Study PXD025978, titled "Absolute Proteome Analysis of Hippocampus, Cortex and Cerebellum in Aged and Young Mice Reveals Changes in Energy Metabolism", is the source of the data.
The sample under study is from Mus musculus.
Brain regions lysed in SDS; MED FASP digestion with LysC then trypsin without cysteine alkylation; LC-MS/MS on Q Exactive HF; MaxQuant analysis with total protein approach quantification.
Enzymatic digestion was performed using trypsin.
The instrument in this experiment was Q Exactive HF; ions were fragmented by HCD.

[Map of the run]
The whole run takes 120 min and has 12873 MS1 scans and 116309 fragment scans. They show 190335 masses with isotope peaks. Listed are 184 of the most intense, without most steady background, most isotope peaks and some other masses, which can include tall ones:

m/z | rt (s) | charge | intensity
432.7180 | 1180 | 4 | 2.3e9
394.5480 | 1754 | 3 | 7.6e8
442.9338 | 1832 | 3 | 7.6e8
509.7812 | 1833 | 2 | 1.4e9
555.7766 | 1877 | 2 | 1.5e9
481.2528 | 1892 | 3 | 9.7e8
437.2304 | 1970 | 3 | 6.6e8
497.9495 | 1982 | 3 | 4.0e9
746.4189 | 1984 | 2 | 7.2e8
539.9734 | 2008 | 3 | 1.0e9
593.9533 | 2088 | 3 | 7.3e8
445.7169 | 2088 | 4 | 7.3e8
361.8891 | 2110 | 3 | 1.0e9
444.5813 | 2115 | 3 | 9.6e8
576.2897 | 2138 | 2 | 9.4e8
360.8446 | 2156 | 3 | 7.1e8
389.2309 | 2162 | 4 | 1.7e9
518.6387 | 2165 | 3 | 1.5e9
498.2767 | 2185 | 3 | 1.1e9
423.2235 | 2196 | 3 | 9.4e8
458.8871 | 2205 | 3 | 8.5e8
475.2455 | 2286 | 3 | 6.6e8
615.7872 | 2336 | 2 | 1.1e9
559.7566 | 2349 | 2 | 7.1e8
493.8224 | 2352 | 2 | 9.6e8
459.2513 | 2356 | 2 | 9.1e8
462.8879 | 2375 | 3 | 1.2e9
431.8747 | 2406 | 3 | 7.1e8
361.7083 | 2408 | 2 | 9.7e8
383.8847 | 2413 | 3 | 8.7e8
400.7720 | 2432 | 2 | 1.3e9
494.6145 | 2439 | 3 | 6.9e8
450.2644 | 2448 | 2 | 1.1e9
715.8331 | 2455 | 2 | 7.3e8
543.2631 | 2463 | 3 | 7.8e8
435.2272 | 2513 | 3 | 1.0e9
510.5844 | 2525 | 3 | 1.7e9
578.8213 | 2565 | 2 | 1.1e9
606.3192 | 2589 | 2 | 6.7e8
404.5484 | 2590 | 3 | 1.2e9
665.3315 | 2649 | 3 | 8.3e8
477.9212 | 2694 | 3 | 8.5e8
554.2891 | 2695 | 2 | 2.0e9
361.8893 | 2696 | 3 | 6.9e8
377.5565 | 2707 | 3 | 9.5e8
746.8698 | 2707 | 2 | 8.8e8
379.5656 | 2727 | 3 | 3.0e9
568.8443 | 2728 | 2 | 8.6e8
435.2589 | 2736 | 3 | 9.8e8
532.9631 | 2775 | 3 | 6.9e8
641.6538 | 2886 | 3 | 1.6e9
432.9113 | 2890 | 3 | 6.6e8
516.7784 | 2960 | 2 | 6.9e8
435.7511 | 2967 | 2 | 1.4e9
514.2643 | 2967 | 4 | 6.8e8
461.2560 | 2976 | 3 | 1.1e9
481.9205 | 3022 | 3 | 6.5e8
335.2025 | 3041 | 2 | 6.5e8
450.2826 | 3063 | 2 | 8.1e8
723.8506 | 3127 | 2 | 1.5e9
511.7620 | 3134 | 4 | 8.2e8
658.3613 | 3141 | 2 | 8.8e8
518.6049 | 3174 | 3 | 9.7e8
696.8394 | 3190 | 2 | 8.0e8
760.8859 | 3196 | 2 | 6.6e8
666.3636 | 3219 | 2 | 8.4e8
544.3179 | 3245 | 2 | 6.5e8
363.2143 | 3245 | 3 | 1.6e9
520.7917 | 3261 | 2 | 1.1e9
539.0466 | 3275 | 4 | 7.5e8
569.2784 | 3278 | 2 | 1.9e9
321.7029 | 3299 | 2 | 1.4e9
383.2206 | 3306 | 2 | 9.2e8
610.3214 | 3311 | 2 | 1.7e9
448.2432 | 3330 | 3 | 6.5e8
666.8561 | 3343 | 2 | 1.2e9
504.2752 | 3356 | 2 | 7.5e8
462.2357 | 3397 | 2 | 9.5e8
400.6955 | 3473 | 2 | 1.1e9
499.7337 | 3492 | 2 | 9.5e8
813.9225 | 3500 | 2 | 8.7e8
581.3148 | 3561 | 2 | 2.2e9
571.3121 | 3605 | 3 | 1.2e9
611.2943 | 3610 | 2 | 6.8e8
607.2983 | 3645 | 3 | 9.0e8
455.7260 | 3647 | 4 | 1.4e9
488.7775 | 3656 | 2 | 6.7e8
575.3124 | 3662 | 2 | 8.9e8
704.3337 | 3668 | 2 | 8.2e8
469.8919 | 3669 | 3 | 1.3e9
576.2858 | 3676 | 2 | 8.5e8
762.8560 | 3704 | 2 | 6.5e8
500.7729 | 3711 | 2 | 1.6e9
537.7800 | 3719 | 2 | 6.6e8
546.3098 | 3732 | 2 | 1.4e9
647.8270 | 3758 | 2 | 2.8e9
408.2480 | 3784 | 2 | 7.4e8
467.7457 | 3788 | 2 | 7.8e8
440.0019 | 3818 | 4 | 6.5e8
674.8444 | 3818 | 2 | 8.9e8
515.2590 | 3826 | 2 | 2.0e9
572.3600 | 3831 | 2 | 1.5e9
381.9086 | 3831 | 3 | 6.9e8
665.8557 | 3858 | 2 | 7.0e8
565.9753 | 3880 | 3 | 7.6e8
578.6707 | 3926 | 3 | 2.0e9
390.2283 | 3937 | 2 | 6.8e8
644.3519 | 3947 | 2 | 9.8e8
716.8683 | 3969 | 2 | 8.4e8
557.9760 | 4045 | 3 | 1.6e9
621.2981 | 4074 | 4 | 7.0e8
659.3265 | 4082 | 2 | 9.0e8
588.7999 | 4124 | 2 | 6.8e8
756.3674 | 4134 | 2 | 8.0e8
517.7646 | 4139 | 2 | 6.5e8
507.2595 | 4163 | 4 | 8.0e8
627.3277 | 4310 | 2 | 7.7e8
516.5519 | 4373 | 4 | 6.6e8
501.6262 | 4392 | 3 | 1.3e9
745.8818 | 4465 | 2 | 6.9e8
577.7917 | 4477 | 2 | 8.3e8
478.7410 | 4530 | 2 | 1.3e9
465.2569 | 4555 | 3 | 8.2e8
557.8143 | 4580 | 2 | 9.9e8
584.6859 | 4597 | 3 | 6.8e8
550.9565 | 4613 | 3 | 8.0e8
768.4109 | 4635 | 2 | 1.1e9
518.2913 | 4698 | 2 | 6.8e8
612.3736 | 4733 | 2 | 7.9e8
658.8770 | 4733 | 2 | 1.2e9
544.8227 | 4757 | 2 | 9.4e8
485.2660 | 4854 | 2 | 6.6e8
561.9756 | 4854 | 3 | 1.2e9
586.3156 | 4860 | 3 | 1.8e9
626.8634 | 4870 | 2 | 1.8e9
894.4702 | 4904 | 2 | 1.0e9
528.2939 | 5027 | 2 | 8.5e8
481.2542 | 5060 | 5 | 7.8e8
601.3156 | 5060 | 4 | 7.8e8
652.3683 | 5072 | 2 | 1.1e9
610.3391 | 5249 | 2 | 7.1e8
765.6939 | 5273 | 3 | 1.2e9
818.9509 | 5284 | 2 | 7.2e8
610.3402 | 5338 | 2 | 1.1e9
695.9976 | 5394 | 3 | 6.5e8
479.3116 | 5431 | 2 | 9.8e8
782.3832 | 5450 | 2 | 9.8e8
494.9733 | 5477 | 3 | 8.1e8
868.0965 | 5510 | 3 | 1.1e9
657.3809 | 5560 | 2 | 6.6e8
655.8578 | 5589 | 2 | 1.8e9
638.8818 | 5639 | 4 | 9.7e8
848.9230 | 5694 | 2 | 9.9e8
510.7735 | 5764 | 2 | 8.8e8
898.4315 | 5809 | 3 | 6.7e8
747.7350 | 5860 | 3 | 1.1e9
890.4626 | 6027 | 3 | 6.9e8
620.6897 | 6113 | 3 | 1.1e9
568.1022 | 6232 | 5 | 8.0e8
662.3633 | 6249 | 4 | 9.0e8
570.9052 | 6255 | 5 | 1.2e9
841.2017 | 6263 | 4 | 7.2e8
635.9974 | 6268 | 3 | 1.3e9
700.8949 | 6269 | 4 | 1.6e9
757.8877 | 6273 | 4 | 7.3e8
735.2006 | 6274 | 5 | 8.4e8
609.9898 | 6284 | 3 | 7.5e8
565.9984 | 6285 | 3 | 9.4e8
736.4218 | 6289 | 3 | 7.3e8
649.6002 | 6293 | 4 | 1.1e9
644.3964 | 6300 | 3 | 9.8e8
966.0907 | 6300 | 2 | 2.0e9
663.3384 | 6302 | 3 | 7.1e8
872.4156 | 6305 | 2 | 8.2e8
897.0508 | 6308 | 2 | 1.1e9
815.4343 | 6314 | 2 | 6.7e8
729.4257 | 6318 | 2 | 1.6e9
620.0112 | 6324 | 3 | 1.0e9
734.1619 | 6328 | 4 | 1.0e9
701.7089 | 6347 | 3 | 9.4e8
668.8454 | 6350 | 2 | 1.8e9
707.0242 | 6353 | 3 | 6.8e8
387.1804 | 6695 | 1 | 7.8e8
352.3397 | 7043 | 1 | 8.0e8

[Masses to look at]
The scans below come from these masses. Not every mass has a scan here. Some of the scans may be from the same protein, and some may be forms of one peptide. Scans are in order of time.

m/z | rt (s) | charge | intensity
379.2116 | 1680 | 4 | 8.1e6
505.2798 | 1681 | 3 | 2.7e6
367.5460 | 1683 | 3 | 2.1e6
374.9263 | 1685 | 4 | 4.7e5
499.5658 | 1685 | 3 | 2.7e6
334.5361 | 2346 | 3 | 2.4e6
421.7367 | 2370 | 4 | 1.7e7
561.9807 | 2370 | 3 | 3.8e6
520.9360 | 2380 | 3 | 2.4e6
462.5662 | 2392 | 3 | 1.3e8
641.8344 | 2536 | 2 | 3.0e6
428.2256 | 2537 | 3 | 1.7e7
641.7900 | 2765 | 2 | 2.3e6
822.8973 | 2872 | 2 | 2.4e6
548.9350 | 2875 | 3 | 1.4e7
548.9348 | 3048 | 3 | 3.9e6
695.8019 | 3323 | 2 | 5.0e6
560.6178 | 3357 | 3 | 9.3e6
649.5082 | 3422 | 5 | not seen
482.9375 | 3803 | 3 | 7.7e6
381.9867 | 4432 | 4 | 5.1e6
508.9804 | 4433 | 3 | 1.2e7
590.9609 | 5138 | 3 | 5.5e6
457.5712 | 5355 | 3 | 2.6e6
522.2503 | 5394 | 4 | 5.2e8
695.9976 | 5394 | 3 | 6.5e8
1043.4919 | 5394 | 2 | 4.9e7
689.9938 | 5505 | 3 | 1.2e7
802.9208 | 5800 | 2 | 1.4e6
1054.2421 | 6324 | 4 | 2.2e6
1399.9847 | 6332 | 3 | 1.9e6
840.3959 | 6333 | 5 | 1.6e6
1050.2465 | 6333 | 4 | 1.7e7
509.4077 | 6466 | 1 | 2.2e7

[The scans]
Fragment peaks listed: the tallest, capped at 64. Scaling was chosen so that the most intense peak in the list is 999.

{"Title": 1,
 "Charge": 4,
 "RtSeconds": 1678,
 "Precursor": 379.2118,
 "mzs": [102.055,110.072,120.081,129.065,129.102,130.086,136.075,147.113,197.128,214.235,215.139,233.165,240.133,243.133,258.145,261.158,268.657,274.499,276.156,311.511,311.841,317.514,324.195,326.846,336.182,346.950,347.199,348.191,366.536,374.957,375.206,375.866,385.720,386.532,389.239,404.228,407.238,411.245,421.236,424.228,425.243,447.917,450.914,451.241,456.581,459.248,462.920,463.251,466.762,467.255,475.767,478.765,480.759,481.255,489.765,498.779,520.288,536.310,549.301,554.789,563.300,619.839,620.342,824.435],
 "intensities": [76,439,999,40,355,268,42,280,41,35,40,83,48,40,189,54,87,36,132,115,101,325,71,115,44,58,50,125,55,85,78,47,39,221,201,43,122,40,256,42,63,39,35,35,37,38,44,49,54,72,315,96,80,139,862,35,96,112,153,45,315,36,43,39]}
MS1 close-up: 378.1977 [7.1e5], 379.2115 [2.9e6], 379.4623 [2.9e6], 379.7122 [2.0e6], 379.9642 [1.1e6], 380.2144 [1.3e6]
Suggested sequence: EQRTRVAHFLEK, 99%
What each peak is:
147.113: y1
276.156: y2
389.239: y3
536.310: y4
268.657: y4 2+
346.950: y11 4+
336.182: b5 2+
385.720: b6 2+
421.236: b7 2+
489.765: b8 2+
326.846: b8 3+
563.300: b9 2+
375.866: b9 3+
619.839: b10 2+
456.581: b11 3+
129.102: y1-H2O
130.086: y1-NH3
258.145: y2-H2O
824.435: b7-NH3
480.759: b8-H2O 2+
481.255: b8-NH3 2+
554.789: b9-NH3 2+
102.055: a1
374.957: p-NH3 4+
215.139: internal LE-CO
233.165: internal FL-CO
243.133: internal LE
261.158: internal FL
110.072: H immonium
120.081: F immonium
347.199: y11 4+ isotope
375.206: p-NH3 4+ isotope
620.342: b10 2+ isotope

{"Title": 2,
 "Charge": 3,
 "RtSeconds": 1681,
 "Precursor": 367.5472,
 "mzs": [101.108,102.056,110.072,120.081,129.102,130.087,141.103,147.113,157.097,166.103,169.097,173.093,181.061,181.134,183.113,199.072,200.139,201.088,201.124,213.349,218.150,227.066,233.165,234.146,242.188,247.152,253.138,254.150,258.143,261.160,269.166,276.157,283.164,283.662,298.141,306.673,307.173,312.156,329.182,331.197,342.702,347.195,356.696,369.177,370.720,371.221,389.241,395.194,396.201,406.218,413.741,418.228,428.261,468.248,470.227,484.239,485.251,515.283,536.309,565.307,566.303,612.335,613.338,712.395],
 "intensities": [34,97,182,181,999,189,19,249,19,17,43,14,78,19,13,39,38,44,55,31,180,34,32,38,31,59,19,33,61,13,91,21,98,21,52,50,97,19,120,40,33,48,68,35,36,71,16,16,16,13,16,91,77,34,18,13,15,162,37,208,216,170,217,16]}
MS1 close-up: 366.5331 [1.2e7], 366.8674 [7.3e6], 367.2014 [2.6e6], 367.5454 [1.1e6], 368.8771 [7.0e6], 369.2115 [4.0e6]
Relative to scan 1, the neutral mass is about 413.20 Da lighter. Shared peaks include scan 1's y1, y2, y3 and y4. Moved by the same mass, divided by the ion's charge: that scan's b8 2+ to 283.164 (b5 2+ here), b9 2+ to 356.696 (b6 2+ here).
Suggested sequence: TRVAHFLEK, 95%
What each peak is:
147.113: y1
276.157: y2
389.241: y3
536.309: y4
428.261: b4
283.164: b5 2+
712.395: b6
356.696: b6 2+
129.102: y1-H2O
130.087: y1-NH3
258.143: y2-H2O
101.108: K immonium
102.056: E immonium
110.072: H immonium
120.081: F immonium
Apparently also in the isolation window: EDIKPPAEAK, 3+, precursor 366.53. Ions: y2 218.150, y3 347.195, y4 418.228, y5 515.283, y6 612.335

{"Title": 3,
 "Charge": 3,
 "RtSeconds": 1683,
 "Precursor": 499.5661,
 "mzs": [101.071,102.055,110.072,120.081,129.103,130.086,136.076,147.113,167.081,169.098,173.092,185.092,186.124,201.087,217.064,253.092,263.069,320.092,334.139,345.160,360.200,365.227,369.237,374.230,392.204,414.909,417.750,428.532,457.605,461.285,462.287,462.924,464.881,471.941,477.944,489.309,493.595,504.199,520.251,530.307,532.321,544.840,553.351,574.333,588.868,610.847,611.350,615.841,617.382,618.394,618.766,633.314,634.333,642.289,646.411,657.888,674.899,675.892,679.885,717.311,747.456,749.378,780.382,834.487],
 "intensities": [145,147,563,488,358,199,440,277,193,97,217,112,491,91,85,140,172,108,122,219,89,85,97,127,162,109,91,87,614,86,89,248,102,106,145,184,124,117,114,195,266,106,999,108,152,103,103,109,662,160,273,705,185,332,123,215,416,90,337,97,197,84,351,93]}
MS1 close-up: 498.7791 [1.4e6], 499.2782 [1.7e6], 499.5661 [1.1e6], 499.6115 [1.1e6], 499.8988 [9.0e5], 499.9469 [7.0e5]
Suggested sequence: NVHDNHFCAVNAR, 90%
What each peak is:
360.200: y3
530.307: y5
633.314: y6
780.382: y7
642.289: y11 2+
428.532: y11 3+
717.311: b6
186.124: a2
504.199: internal HDNH
110.072: H immonium
120.081: F immonium

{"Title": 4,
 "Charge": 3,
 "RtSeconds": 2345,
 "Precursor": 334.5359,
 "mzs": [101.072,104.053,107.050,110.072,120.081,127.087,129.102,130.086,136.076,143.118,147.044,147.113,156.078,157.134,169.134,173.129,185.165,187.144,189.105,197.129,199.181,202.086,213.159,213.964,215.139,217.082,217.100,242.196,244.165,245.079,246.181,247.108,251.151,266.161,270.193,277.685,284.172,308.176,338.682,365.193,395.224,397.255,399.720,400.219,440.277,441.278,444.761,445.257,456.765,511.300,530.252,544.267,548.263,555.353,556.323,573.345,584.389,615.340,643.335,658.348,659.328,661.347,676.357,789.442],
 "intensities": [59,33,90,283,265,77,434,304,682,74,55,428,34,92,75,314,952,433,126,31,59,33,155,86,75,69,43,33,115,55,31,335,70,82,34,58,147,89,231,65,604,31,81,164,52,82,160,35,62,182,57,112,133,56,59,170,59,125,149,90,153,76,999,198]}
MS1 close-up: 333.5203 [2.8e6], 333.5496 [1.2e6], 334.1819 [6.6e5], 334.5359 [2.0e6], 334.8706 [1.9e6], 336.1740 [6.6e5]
Suggested sequence: LVLCGRNVK, 99%
What each peak is:
147.113: y1
246.181: y2
573.345: y5
676.357: y6
338.682: y6 2+
789.442: y7
395.224: y7 2+
444.761: y8 2+
213.159: b2
129.102: y1-H2O
130.086: y1-NH3
556.323: y5-NH3
659.328: y6-NH3
185.165: a2
189.105: internal LC-CO
217.100: internal LC

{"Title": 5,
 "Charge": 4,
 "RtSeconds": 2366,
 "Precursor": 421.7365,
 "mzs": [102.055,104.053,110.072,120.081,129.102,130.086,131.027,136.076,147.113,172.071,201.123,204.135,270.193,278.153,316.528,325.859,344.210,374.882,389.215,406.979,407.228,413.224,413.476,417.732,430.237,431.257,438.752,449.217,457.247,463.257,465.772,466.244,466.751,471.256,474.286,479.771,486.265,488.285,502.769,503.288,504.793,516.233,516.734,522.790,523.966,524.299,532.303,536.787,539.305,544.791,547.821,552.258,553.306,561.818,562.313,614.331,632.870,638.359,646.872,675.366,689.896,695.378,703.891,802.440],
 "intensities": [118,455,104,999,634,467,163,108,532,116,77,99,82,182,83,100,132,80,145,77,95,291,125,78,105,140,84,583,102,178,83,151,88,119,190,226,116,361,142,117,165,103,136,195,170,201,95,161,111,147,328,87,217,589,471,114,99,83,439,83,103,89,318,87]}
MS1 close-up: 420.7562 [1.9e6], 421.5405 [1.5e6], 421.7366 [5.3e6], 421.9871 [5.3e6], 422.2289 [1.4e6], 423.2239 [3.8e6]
Suggested sequence: NHRVNRVVFLGNMK, 99%
What each peak is:
147.113: y1
278.153: y2
449.217: y4
532.303: y9 2+
523.966: y13 3+
389.215: b6 2+
438.752: b7 2+
488.285: b8 2+
325.859: b8 3+
561.818: b9 2+
374.882: b9 3+
646.872: b11 2+
703.891: b12 2+
129.102: y1-H2O
130.086: y1-NH3
430.237: b7-NH3 2+
479.771: b8-NH3 2+
553.306: b9-NH3 2+
638.359: b11-NH3 2+
695.378: b12-NH3 2+
172.071: internal GN
104.053: M immonium
110.072: H immonium
120.081: F immonium
524.299: y13 3+ isotope

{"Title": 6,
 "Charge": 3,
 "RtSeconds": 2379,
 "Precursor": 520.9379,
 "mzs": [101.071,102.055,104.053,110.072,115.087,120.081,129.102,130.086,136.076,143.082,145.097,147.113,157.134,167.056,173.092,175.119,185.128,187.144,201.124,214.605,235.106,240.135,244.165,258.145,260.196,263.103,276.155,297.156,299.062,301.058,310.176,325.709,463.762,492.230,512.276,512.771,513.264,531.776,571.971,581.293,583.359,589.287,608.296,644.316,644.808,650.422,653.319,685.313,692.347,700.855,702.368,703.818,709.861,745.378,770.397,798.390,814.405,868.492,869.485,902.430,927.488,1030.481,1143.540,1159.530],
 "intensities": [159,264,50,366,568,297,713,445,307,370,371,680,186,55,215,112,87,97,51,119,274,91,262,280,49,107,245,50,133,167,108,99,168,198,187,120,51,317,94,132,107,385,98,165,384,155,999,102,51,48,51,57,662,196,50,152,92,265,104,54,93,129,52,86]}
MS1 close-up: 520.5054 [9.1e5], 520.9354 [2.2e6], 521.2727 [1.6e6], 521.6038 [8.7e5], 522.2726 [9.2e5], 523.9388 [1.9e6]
Suggested sequence: AAIQDDRSLVSEEK, 90%
What each peak is:
147.113: y1
276.155: y2
492.230: y4
531.776: y9 2+
589.287: y10 2+
653.319: y11 2+
709.861: y12 2+
745.378: y13 2+
143.082: b2
129.102: y1-H2O
130.086: y1-NH3
258.145: y2-H2O
644.316: y11-H2O 2+
644.808: y11-NH3 2+
700.855: y12-H2O 2+
115.087: a2
157.134: internal AI-CO
185.128: internal AI
201.124: internal SL
101.071: Q immonium
102.055: E immonium

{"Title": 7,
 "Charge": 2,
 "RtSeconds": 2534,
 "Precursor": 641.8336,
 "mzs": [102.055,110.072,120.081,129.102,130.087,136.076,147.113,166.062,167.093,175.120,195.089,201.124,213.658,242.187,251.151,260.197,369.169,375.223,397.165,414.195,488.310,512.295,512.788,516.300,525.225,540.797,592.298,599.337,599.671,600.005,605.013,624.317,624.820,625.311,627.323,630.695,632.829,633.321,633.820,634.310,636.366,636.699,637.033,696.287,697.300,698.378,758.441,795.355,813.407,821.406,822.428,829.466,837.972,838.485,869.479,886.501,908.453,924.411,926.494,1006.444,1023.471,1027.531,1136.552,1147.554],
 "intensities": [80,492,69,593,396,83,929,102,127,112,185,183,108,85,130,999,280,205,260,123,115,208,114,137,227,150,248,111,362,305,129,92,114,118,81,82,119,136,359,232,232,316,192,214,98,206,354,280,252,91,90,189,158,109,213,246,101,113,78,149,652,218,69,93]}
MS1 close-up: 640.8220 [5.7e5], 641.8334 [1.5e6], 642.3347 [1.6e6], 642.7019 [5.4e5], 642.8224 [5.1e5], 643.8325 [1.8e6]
Suggested sequence: VCGHQGNVLDIK, 99%
What each peak is:
147.113: y1
260.197: y2
375.223: y3
488.310: y4
758.441: y7
886.501: y8
540.797: y10 2+
592.298: y11 2+
397.165: b4
525.225: b5
696.287: b7
795.355: b8
1023.471: b10
1136.552: b11
129.102: y1-H2O
130.087: y1-NH3
242.187: y2-H2O
869.479: y8-NH3
1006.444: b10-NH3
369.169: a4
632.829: p-H2O 2+
633.321: p-NH3 2+
167.093: internal GH-CO
195.089: internal GH
110.072: H immonium

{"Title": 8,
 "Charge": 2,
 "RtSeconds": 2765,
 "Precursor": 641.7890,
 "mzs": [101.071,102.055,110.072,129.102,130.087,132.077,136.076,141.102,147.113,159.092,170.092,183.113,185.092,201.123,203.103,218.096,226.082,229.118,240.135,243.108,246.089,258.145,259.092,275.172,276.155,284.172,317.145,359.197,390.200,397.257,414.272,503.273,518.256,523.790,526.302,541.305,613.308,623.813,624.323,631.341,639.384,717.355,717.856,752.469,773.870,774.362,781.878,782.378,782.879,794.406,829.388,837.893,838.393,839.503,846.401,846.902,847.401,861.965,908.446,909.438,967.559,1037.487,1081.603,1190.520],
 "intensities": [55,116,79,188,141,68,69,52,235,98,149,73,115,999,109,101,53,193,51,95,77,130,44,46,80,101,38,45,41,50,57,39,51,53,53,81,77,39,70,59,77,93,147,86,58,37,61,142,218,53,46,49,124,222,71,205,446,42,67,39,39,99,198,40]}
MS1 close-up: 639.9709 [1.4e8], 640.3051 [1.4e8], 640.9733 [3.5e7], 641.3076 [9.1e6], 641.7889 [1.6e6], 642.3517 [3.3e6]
Suggested sequence: NMENYLQDQK, 99%
What each peak is:
147.113: y1
275.172: y2
390.200: y3
518.256: y4
631.341: y5
794.406: y6
908.446: y7
1037.487: y8
246.089: b2
129.102: y1-H2O
130.087: y1-NH3
258.145: y2-NH3
218.096: a2
101.071: Q immonium
102.055: E immonium
136.076: Y immonium

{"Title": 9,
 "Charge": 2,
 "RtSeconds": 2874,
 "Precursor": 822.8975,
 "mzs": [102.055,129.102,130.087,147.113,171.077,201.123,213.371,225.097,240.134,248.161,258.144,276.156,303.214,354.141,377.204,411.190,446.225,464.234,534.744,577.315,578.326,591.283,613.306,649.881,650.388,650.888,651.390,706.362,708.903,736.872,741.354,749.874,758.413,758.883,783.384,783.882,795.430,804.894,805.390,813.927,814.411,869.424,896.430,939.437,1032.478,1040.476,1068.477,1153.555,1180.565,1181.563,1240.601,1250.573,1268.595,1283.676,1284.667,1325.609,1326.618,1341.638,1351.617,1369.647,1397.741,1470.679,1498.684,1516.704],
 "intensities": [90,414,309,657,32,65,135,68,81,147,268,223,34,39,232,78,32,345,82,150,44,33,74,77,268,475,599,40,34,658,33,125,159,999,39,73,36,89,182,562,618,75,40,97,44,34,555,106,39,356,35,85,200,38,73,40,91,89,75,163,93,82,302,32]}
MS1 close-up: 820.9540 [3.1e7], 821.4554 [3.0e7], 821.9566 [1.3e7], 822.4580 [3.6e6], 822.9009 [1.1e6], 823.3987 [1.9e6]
Suggested sequence: GDGNIRYYEISTEK, 99%
What each peak is:
147.113: y1
276.156: y2
377.204: y3
464.234: y4
577.315: y5
706.362: y6
869.424: y7
1032.478: y8
736.872: y12 2+
613.306: b6
939.437: b8
1068.477: b9
534.744: b9 2+
1181.563: b10
591.283: b10 2+
1268.595: b11
1369.647: b12
1498.684: b13
129.102: y1-H2O
130.087: y1-NH3
258.144: y2-H2O
446.225: y4-H2O
1283.676: y10-H2O
1250.573: b11-H2O
1351.617: b12-H2O
1040.476: a9
1240.601: a11
1341.638: a12
1470.679: a13
201.123: internal IS
102.055: E immonium

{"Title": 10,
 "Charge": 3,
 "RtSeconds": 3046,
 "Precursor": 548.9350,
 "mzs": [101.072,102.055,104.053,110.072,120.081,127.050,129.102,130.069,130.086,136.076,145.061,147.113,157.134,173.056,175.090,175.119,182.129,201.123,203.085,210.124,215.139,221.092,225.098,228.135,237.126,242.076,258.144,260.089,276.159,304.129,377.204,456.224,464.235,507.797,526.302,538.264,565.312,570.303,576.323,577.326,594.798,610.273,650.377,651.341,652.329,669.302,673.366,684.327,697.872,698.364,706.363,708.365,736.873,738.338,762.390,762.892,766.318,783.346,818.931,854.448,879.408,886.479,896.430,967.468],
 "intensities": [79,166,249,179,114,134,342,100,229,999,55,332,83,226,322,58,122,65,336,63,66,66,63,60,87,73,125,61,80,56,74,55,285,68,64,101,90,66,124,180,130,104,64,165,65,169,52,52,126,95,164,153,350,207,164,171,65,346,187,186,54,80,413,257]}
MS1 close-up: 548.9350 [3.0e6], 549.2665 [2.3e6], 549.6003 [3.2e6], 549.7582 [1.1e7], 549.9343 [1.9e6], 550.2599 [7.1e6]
The same neutral mass as scan 9, in a different charge state, but 3 min later. Recurring here: that scan's y1, y2, y3, y4, y6 and y12 2+.
Suggested sequence: GDGNIRYYEISTEK, 99%
What each peak is:
147.113: y1
276.159: y2
377.204: y3
464.235: y4
706.363: y6
594.798: y9 2+
651.341: y10 2+
708.365: y11 2+
736.873: y12 2+
173.056: b2
129.102: y1-H2O
130.086: y1-NH3
258.144: y2-H2O
130.069: y2-NH3 2+
145.061: a2
102.055: E immonium
136.076: Y immonium

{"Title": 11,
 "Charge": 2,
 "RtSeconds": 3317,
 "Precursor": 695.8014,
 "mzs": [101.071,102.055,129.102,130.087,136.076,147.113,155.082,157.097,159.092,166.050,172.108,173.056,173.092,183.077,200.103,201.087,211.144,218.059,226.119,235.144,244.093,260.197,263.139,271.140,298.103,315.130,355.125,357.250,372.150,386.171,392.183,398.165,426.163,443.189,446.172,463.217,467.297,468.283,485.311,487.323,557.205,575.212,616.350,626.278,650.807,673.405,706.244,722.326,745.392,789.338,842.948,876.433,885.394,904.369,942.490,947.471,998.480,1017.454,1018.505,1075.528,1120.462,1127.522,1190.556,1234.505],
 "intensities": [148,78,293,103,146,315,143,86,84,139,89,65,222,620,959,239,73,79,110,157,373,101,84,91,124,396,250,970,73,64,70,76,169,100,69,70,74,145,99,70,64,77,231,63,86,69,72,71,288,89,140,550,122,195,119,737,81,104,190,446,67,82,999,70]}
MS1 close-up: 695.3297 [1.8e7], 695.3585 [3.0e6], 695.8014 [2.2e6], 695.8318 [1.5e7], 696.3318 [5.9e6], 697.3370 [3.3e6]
Suggested sequence: GVNCIDYYSGGDK, 90%
What each peak is:
147.113: y1
463.217: y5
626.278: y6
789.338: y7
904.369: y8
1017.454: y9
1120.462: y10
1234.505: y11
157.097: b2
271.140: b3
130.087: y1-NH3
386.171: y7-H2O 2+
129.102: a2
136.076: Y immonium

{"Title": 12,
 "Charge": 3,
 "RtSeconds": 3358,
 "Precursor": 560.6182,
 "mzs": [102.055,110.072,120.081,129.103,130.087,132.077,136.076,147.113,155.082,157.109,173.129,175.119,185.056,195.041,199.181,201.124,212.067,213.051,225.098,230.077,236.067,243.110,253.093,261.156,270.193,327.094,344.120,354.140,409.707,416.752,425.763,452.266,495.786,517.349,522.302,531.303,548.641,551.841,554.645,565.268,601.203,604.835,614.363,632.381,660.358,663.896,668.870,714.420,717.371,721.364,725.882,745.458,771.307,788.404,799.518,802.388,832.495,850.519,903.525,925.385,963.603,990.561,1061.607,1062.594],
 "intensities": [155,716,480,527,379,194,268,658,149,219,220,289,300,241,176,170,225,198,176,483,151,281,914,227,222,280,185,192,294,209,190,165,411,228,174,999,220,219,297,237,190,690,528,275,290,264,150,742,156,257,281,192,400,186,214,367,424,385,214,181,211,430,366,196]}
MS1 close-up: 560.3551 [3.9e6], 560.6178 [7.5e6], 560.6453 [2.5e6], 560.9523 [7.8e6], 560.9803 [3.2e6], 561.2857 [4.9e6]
Suggested sequence: DNNQFASASLDRTIK, 99%
What each peak is:
147.113: y1
517.349: y4
632.381: y5
745.458: y6
832.495: y7
416.752: y7 2+
903.525: y8
452.266: y8 2+
990.561: y9
495.786: y9 2+
1061.607: y10
531.303: y10 2+
604.835: y11 2+
668.870: y12 2+
725.882: y13 2+
230.077: b2
344.120: b3
129.103: y1-H2O
130.087: y1-NH3
614.363: y5-H2O
522.302: y10-H2O 2+
660.358: y12-NH3 2+
717.371: y13-NH3 2+
212.067: b2-H2O
213.051: b2-NH3
327.094: b3-NH3
173.129: internal SL-CO
201.124: internal SL
243.110: internal NQ
120.081: F immonium

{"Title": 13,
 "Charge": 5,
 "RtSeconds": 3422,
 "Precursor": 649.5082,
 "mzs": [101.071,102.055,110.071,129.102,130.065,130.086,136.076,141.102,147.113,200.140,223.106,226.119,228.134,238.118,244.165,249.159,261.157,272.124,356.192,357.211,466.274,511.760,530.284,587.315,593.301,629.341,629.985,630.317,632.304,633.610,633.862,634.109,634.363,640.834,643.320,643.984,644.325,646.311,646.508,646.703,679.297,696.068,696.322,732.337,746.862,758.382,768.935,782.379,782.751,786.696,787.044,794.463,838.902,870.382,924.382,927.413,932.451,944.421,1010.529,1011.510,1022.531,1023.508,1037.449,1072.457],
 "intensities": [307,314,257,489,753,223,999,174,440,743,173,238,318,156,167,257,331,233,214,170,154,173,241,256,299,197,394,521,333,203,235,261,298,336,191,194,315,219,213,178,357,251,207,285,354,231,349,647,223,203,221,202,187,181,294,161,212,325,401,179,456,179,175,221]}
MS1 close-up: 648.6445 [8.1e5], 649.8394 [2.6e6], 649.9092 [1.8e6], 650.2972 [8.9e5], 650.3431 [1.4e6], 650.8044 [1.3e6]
Suggested sequence: no reliable match

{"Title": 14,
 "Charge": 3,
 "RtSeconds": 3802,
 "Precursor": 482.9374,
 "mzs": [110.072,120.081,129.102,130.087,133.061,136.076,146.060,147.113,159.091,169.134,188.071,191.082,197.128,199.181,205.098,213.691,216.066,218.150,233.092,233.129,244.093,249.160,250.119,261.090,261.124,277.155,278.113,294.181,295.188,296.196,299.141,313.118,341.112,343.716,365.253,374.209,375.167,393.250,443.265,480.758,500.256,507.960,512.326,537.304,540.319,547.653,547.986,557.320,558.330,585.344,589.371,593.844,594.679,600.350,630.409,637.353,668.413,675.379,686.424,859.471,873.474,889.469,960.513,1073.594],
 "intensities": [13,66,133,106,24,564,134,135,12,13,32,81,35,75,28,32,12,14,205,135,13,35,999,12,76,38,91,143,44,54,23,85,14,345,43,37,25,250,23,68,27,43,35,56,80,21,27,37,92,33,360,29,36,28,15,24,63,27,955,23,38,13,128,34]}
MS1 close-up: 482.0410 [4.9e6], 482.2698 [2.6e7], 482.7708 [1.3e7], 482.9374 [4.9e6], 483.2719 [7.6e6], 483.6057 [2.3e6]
Suggested sequence: PYLISGADDRLVK, 90%
What each peak is:
147.113: y1
873.474: y8
960.513: y9
480.758: y9 2+
1073.594: y10
537.304: y10 2+
593.844: y11 2+
675.379: y12 2+
261.124: b2
374.209: b3
129.102: y1-H2O
130.087: y1-NH3
233.129: a2
244.093: internal GAD
136.076: Y immonium

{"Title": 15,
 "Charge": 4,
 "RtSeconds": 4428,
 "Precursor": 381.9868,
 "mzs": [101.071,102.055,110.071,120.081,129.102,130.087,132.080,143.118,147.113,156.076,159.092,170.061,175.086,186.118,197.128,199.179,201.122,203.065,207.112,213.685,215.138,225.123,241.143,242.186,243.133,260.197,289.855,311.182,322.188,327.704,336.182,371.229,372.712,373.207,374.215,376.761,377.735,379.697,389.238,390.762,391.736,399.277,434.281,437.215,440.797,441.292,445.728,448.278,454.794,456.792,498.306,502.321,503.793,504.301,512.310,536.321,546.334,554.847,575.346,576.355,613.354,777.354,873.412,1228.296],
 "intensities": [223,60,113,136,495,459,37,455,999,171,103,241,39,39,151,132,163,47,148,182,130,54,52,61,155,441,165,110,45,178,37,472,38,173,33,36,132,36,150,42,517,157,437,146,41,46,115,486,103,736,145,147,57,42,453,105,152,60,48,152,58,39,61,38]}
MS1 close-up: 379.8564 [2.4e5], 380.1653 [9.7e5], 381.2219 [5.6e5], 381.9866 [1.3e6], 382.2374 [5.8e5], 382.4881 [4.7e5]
Suggested sequence: DIRLRQLQLELK, 99%
What each peak is:
147.113: y1
260.197: y2
389.238: y3
502.321: y4
498.306: b4
327.704: b5 2+
391.736: b6 2+
448.278: b7 2+
512.310: b8 2+
129.102: y1-H2O
130.087: y1-NH3
242.186: y2-H2O
371.229: y3-H2O
186.118: y3-H2O 2+
613.354: y5-NH3
241.143: b4-NH3 2+
503.793: b8-NH3 2+
201.122: a2
377.735: p-NH3 4+
215.138: internal LE-CO
225.123: internal LE-H2O
243.133: internal LE
101.071: Q immonium
102.055: E immonium

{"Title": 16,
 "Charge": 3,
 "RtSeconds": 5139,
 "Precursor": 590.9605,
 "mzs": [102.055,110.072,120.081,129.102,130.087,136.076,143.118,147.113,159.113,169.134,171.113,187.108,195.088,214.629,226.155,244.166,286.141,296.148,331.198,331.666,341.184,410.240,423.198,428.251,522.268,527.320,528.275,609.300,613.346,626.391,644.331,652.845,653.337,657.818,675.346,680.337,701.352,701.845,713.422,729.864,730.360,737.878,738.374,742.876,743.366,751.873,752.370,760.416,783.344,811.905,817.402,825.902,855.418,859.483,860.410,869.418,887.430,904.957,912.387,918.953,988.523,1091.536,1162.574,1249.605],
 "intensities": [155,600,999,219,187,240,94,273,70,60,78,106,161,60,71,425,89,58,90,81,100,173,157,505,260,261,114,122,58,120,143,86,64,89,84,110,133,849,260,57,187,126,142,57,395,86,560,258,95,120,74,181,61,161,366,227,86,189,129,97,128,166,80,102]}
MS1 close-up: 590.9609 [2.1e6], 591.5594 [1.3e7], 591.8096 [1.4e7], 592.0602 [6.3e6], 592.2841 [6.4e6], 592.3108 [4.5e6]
Suggested sequence: HGLDVSACEVFRFYK, 99%
What each peak is:
147.113: y1
613.346: y4
760.416: y5
859.483: y6
988.523: y7
1091.536: y8
1162.574: y9
1249.605: y10
817.402: y14 2+
195.088: b2
423.198: b4
522.268: b5
609.300: b6
680.337: b7
783.344: b8
912.387: b9
657.818: b12 2+
129.102: y1-H2O
130.087: y1-NH3
296.148: b6-H2O 2+
331.666: b7-H2O 2+
286.141: internal GLD
102.055: E immonium
110.072: H immonium
120.081: F immonium
136.076: Y immonium

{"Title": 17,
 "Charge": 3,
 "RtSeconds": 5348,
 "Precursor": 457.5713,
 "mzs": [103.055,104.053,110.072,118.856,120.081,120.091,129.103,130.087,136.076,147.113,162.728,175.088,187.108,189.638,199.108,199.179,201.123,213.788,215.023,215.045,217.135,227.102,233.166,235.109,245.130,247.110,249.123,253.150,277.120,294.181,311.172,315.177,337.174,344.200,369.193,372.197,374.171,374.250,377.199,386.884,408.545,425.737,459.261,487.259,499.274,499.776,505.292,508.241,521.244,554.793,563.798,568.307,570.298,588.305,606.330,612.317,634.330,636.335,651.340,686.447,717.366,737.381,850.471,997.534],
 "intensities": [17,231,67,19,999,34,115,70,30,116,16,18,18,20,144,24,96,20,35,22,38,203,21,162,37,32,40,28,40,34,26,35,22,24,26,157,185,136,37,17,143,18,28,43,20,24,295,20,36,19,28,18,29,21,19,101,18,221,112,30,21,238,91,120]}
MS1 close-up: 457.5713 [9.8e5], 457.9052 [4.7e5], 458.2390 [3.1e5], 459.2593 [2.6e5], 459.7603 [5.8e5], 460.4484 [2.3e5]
Suggested sequence: FPEFLTMMARK, 99%
What each peak is:
147.113: y1
374.250: y3
505.292: y4
253.150: y4 2+
636.335: y5
737.381: y6
369.193: y6 2+
850.471: y7
425.737: y7 2+
997.534: y8
499.274: y8 2+
563.798: y9 2+
612.317: y10 2+
408.545: y10 3+
245.130: b2
374.171: b3
521.244: b4
634.330: b5
129.103: y1-H2O
130.087: y1-NH3
554.793: y9-H2O 2+
717.366: b6-H2O
217.135: a2
606.330: a5
199.108: internal PE-CO
227.102: internal PE
249.123: internal EF-CO
277.120: internal EF
487.259: internal PEFL
588.305: internal PEFLT
104.053: M immonium
120.081: F immonium
499.776: y8 2+ isotope

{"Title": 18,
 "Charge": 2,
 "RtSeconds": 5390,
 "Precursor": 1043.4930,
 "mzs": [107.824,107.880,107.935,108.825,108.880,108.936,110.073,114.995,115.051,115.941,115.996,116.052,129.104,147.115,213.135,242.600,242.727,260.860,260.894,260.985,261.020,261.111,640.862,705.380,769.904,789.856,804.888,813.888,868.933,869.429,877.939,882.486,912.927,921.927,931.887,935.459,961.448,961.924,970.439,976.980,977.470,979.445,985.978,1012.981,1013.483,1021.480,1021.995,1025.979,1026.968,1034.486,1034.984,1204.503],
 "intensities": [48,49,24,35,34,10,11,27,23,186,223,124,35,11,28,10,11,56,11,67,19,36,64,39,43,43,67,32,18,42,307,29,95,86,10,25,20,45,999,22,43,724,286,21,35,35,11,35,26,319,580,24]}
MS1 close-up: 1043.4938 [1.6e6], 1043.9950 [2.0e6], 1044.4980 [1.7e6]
Suggested sequence: DTDSEEEIREAFRVFDK, 99%
What each peak is:
147.115: y1
882.486: y7
640.862: y10 2+
705.380: y11 2+
769.904: y12 2+
877.939: y14 2+
935.459: y15 2+
985.978: y16 2+
1204.503: b10
789.856: b13 2+
912.927: b15 2+
970.439: b16 2+
868.933: y14-H2O 2+
869.429: y14-NH3 2+
976.980: y16-H2O 2+
977.470: y16-NH3 2+
961.924: b16-NH3 2+
1034.486: p-H2O 2+
1034.984: p-NH3 2+

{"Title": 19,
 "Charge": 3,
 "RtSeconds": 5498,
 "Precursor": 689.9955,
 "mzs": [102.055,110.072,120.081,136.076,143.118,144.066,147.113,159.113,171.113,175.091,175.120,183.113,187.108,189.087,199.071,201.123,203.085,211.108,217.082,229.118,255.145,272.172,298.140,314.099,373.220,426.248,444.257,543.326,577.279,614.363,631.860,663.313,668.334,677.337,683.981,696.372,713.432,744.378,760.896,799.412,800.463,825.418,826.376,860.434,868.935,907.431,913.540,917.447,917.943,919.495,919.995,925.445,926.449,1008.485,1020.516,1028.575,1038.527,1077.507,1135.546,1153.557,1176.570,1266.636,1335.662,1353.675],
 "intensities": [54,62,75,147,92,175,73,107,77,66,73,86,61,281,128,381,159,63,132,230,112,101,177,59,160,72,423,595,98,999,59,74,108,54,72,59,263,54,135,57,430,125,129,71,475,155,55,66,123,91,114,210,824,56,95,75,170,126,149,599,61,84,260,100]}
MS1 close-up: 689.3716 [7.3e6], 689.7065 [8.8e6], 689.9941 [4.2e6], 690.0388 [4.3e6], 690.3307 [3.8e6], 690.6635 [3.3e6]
Suggested sequence: DTDSEEEIREAFRVFD(-18.01)K, 30%; or DTDSEEEIRE(-18.01)AFRVFDK, 10%; or another sequence or form, 60%
These differ only in where the modification sits.
What each peak is (best match):
147.113: y1
631.860: y10 2+
696.372: y11 2+
760.896: y12 2+
825.418: y13 2+
868.935: y14 2+
926.449: y15 2+
217.082: b2
917.447: y15-H2O 2+
917.943: y15-NH3 2+
199.071: b2-H2O
314.099: b3-H2O
189.087: a2
102.055: E immonium
120.081: F immonium

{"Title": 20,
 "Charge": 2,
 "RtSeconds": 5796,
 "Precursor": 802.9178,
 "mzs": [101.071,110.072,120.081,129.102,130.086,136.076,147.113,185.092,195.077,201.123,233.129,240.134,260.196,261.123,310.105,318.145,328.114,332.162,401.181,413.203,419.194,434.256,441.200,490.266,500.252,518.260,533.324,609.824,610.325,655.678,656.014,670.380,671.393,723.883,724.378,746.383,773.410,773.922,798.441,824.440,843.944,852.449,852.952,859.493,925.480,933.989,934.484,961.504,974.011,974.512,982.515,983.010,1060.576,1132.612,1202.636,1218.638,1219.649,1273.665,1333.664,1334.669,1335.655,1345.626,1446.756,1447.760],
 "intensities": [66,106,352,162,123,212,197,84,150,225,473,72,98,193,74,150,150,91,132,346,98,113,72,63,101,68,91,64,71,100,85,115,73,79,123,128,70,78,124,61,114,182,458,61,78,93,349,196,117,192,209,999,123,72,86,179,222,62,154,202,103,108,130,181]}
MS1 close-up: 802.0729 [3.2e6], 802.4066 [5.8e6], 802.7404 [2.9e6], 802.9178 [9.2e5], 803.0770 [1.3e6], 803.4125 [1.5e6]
Suggested sequence: (+42.01)-AAFADLDLRAGSDLK, 99%
What each peak is:
147.113: y1
260.196: y2
859.493: y8
974.512: y9
1202.636: y11
1273.665: y12
746.383: y14 2+
185.092: b2
332.162: b3
1345.626: b13
129.102: y1-H2O
130.086: y1-NH3
120.081: F immonium

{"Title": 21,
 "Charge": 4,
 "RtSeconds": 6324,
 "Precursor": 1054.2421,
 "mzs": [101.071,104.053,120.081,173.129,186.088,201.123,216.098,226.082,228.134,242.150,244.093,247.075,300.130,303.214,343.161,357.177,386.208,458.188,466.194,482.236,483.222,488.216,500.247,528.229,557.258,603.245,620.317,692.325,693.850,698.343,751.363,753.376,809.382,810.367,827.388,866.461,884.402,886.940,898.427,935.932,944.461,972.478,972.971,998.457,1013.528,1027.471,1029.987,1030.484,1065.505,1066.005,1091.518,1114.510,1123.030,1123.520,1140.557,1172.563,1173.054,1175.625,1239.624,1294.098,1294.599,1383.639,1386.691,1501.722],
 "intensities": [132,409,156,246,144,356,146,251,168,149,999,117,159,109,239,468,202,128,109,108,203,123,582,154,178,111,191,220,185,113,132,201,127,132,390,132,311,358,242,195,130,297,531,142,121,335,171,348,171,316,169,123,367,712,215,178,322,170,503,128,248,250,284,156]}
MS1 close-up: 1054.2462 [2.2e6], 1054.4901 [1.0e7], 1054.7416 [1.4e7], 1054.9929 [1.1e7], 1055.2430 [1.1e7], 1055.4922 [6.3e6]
Suggested sequence: SLGQNPTEAELQDMINEVDADGNGTIDFPEFLTM(+15.99)MARK, 60%; or SLGQNPTEAELQDMINEVDADGNGTIDFPEFLTMM(+15.99)ARK, 40%
These differ only in where the modification sits.
What each peak is (best match):
303.214: y2
753.376: y6
866.461: y7
1013.528: y8
1239.624: y10
620.317: y10 2+
1386.691: y11
693.850: y11 2+
1501.722: y12
751.363: y12 2+
886.940: y15 2+
972.478: y17 2+
1029.987: y18 2+
1065.505: y19 2+
1172.563: y21 2+
1294.098: y23 2+
201.123: b2
386.208: b4
500.247: b5
698.343: b7
827.388: b8
898.427: b9
1027.471: b10
1140.557: b11
1383.639: b13
1175.625: y10-CH4SO
1114.510: y20-NH3 2+
482.236: b5-H2O
483.222: b5-NH3
809.382: b8-H2O
810.367: b8-NH3
1123.520: b11-NH3
173.129: a2
186.088: internal GQ
216.098: internal QD-CO
228.134: internal IN
242.150: internal LQ
244.093: internal QD
247.075: internal DM
300.130: internal GQN
343.161: internal NEV
357.177: internal LQD
458.188: internal NEVD
488.216: internal LQDM
528.229: internal PTEAE
101.071: Q immonium
104.053: M immonium
120.081: F immonium
972.971: y17 2+ isotope
1030.484: y18 2+ isotope
1066.005: y19 2+ isotope
1294.599: y23 2+ isotope

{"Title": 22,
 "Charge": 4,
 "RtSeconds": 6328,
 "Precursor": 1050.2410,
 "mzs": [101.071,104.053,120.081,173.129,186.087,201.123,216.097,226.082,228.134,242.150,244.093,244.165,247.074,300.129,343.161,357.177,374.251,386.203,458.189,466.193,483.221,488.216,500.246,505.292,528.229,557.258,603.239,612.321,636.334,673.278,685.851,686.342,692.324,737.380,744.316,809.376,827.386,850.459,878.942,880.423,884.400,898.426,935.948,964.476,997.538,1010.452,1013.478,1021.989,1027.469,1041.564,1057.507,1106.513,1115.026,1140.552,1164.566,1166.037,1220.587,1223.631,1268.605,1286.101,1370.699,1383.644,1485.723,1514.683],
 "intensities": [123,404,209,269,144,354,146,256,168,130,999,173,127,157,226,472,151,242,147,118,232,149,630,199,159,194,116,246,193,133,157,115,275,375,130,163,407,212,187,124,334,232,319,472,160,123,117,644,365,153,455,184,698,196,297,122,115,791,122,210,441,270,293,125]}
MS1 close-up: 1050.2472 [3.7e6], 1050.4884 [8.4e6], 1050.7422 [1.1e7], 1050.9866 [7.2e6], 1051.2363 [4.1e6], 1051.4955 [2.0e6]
Relative to scan 17, this peptide measures about 2827.24 Da heavier. Shared peaks include that scan's y3, y4, y5, y6, y7, y8 and y10 2+.
Suggested sequence: SLGQNPTEAELQDMINEVDADGNGTIDFPEFLTMMARK, 99%
What each peak is:
374.251: y3
505.292: y4
636.334: y5
737.380: y6
850.459: y7
997.538: y8
1223.631: y10
612.321: y10 2+
1370.699: y11
685.851: y11 2+
1485.723: y12
878.942: y15 2+
964.476: y17 2+
1021.989: y18 2+
1057.507: y19 2+
1115.026: y20 2+
1164.566: y21 2+
1286.101: y23 2+
201.123: b2
386.203: b4
500.246: b5
827.386: b8
898.426: b9
1027.469: b10
1140.552: b11
1268.605: b12
1383.644: b13
1514.683: b14
1013.478: y18-NH3 2+
1106.513: y20-NH3 2+
483.221: b5-NH3
809.376: b8-H2O
880.423: b9-H2O
1010.452: b10-NH3
173.129: a2
186.087: internal GQ
216.097: internal QD-CO
228.134: internal IN
242.150: internal LQ
244.093: internal QD
247.074: internal DM
300.129: internal GQN
343.161: internal NEV
357.177: internal LQD
458.189: internal NEVD
488.216: internal LQDM
528.229: internal PTEAE
101.071: Q immonium
104.053: M immonium
120.081: F immonium

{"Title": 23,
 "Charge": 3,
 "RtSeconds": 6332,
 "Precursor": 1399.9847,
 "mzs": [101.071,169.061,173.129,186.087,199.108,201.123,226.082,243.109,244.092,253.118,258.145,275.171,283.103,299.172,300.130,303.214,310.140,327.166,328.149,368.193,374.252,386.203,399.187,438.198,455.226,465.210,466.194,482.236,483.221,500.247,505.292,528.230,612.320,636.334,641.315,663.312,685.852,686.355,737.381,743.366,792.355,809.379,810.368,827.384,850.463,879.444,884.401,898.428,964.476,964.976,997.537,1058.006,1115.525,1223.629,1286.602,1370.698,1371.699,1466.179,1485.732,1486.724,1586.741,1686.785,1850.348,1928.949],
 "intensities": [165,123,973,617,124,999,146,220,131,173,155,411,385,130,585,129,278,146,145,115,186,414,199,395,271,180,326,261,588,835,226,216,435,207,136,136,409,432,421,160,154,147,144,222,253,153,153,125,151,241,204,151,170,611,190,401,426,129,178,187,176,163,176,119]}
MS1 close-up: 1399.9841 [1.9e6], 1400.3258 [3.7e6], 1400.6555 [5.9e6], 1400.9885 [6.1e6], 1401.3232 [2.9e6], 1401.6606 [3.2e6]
Same neutral mass as scan 22, at another charge and at about the same time. Shared peaks include scan 22's y7, y8, y10, y10 2+, y11, y11 2+, y12 and y17 2+.
Suggested sequence: SLGQNPTEAELQDMINEVDADGNGTIDFPEFLTMMARK, 90%
What each peak is:
303.214: y2
374.252: y3
505.292: y4
636.334: y5
737.381: y6
850.463: y7
997.537: y8
1223.629: y10
612.320: y10 2+
1370.698: y11
685.852: y11 2+
1485.732: y12
743.366: y12 2+
964.476: y17 2+
201.123: b2
258.145: b3
386.203: b4
500.247: b5
827.384: b8
898.428: b9
368.193: b4-H2O
482.236: b5-H2O
483.221: b5-NH3
809.379: b8-H2O
810.368: b8-NH3
173.129: a2
186.087: internal GQ
199.108: internal PT
243.109: internal QN
244.092: internal QD
299.172: internal LGQ
300.130: internal GQN
310.140: internal PTE-H2O
328.149: internal PTE
399.187: internal PTEA
528.230: internal PTEAE
641.315: internal PTEAEL
101.071: Q immonium
686.355: y11 2+ isotope
964.976: y17 2+ isotope
1371.699: y11 isotope
1486.724: y12 isotope

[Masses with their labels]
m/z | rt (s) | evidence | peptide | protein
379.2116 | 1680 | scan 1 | EQRTRVAHFLEK | Copb2
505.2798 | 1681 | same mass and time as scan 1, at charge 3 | EQRTRVAHFLEK | Copb2
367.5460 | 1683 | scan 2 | TRVAHFLEK | Copb2
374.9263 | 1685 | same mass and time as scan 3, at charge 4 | NVHDNHFCAVNAR | Coro2b
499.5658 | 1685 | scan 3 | NVHDNHFCAVNAR | Coro2b
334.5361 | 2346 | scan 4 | LVLCGRNVK | Dhrs7b
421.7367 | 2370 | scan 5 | NHRVNRVVFLGNMK | Coro2b
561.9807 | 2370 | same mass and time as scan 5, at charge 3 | NHRVNRVVFLGNMK | Coro2b
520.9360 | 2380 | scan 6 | AAIQDDRSLVSEEK | Kif3c
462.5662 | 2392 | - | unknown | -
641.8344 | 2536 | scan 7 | VCGHQGNVLDIK | Coro2b
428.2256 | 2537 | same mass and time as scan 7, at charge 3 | VCGHQGNVLDIK | Coro2b
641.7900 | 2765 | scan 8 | NMENYLQDQK | Kif3c
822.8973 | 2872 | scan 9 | GDGNIRYYEISTEK | Coro2b
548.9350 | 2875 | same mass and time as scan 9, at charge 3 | GDGNIRYYEISTEK | Coro2b
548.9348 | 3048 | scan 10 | GDGNIRYYEISTEK | Coro2b
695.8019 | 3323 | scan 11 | GVNCIDYYSGGDK | Copb2
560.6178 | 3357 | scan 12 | DNNQFASASLDRTIK | Copb2
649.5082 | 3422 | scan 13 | unknown | -
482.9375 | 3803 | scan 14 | PYLISGADDRLVK | Copb2
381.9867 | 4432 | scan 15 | DIRLRQLQLELK | Coro2b
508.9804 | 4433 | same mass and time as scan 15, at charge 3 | DIRLRQLQLELK | Coro2b
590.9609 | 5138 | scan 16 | HGLDVSACEVFRFYK | Coro2b
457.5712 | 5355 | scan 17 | FPEFLTMMARK | Calm1
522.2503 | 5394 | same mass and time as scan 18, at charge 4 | DTDSEEEIREAFRVFDK | Calm1 (or a close relative)
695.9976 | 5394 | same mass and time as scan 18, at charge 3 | DTDSEEEIREAFRVFDK | Calm1 (or a close relative)
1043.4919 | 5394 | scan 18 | DTDSEEEIREAFRVFDK | Calm1 (or a close relative)
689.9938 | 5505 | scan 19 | DTDSEEEIREAFRVFD(-18.01)K (only a guess) | Calm1 (or a close relative), if the peptide is right
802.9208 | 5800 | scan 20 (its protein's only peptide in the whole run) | (+42.01)-AAFADLDLRAGSDLK | Rpp30 (rests on one peptide)
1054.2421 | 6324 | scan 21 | SLGQNPTEAELQDMINEVDADGNGTIDFPEFLTM(+15.99)MARK (site uncertain) | Calm1
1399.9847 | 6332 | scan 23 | SLGQNPTEAELQDMINEVDADGNGTIDFPEFLTMMARK | Calm1
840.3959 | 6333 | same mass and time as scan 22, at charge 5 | SLGQNPTEAELQDMINEVDADGNGTIDFPEFLTMMARK | Calm1
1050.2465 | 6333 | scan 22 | SLGQNPTEAELQDMINEVDADGNGTIDFPEFLTMMARK | Calm1
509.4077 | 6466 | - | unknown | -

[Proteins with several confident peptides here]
- Scans 1, 2, 11, 12 and 14: 5 peptides of Coatomer subunit beta' (Copb2, O55029). These scans cover residues 154-168, 187-212 and 616-627 of its 905 residues.
- Scans 3, 5, 7, 9, 10, 15 and 16: 6 peptides of Coronin-2B (Coro2b, Q8BH44). These scans cover residues 39-51, 83-94, 222-235, 291-304, 328-342 and 460-471 of its 480 residues.
- Scans 6 and 8: 2 peptides of Kinesin-like protein KIF3C (Kif3c, O35066). These scans cover residues 458-467 and 475-488 of its 796 residues.
- Scans 17, 18, 21, 22 and 23: 3 peptides of Calmodulin-1 (Calm1, P0DP26). These scans cover residues 39-76 and 79-95 of its 149 residues. 1 of the peptides could also come from a close relative. Scan 19 may belong here too.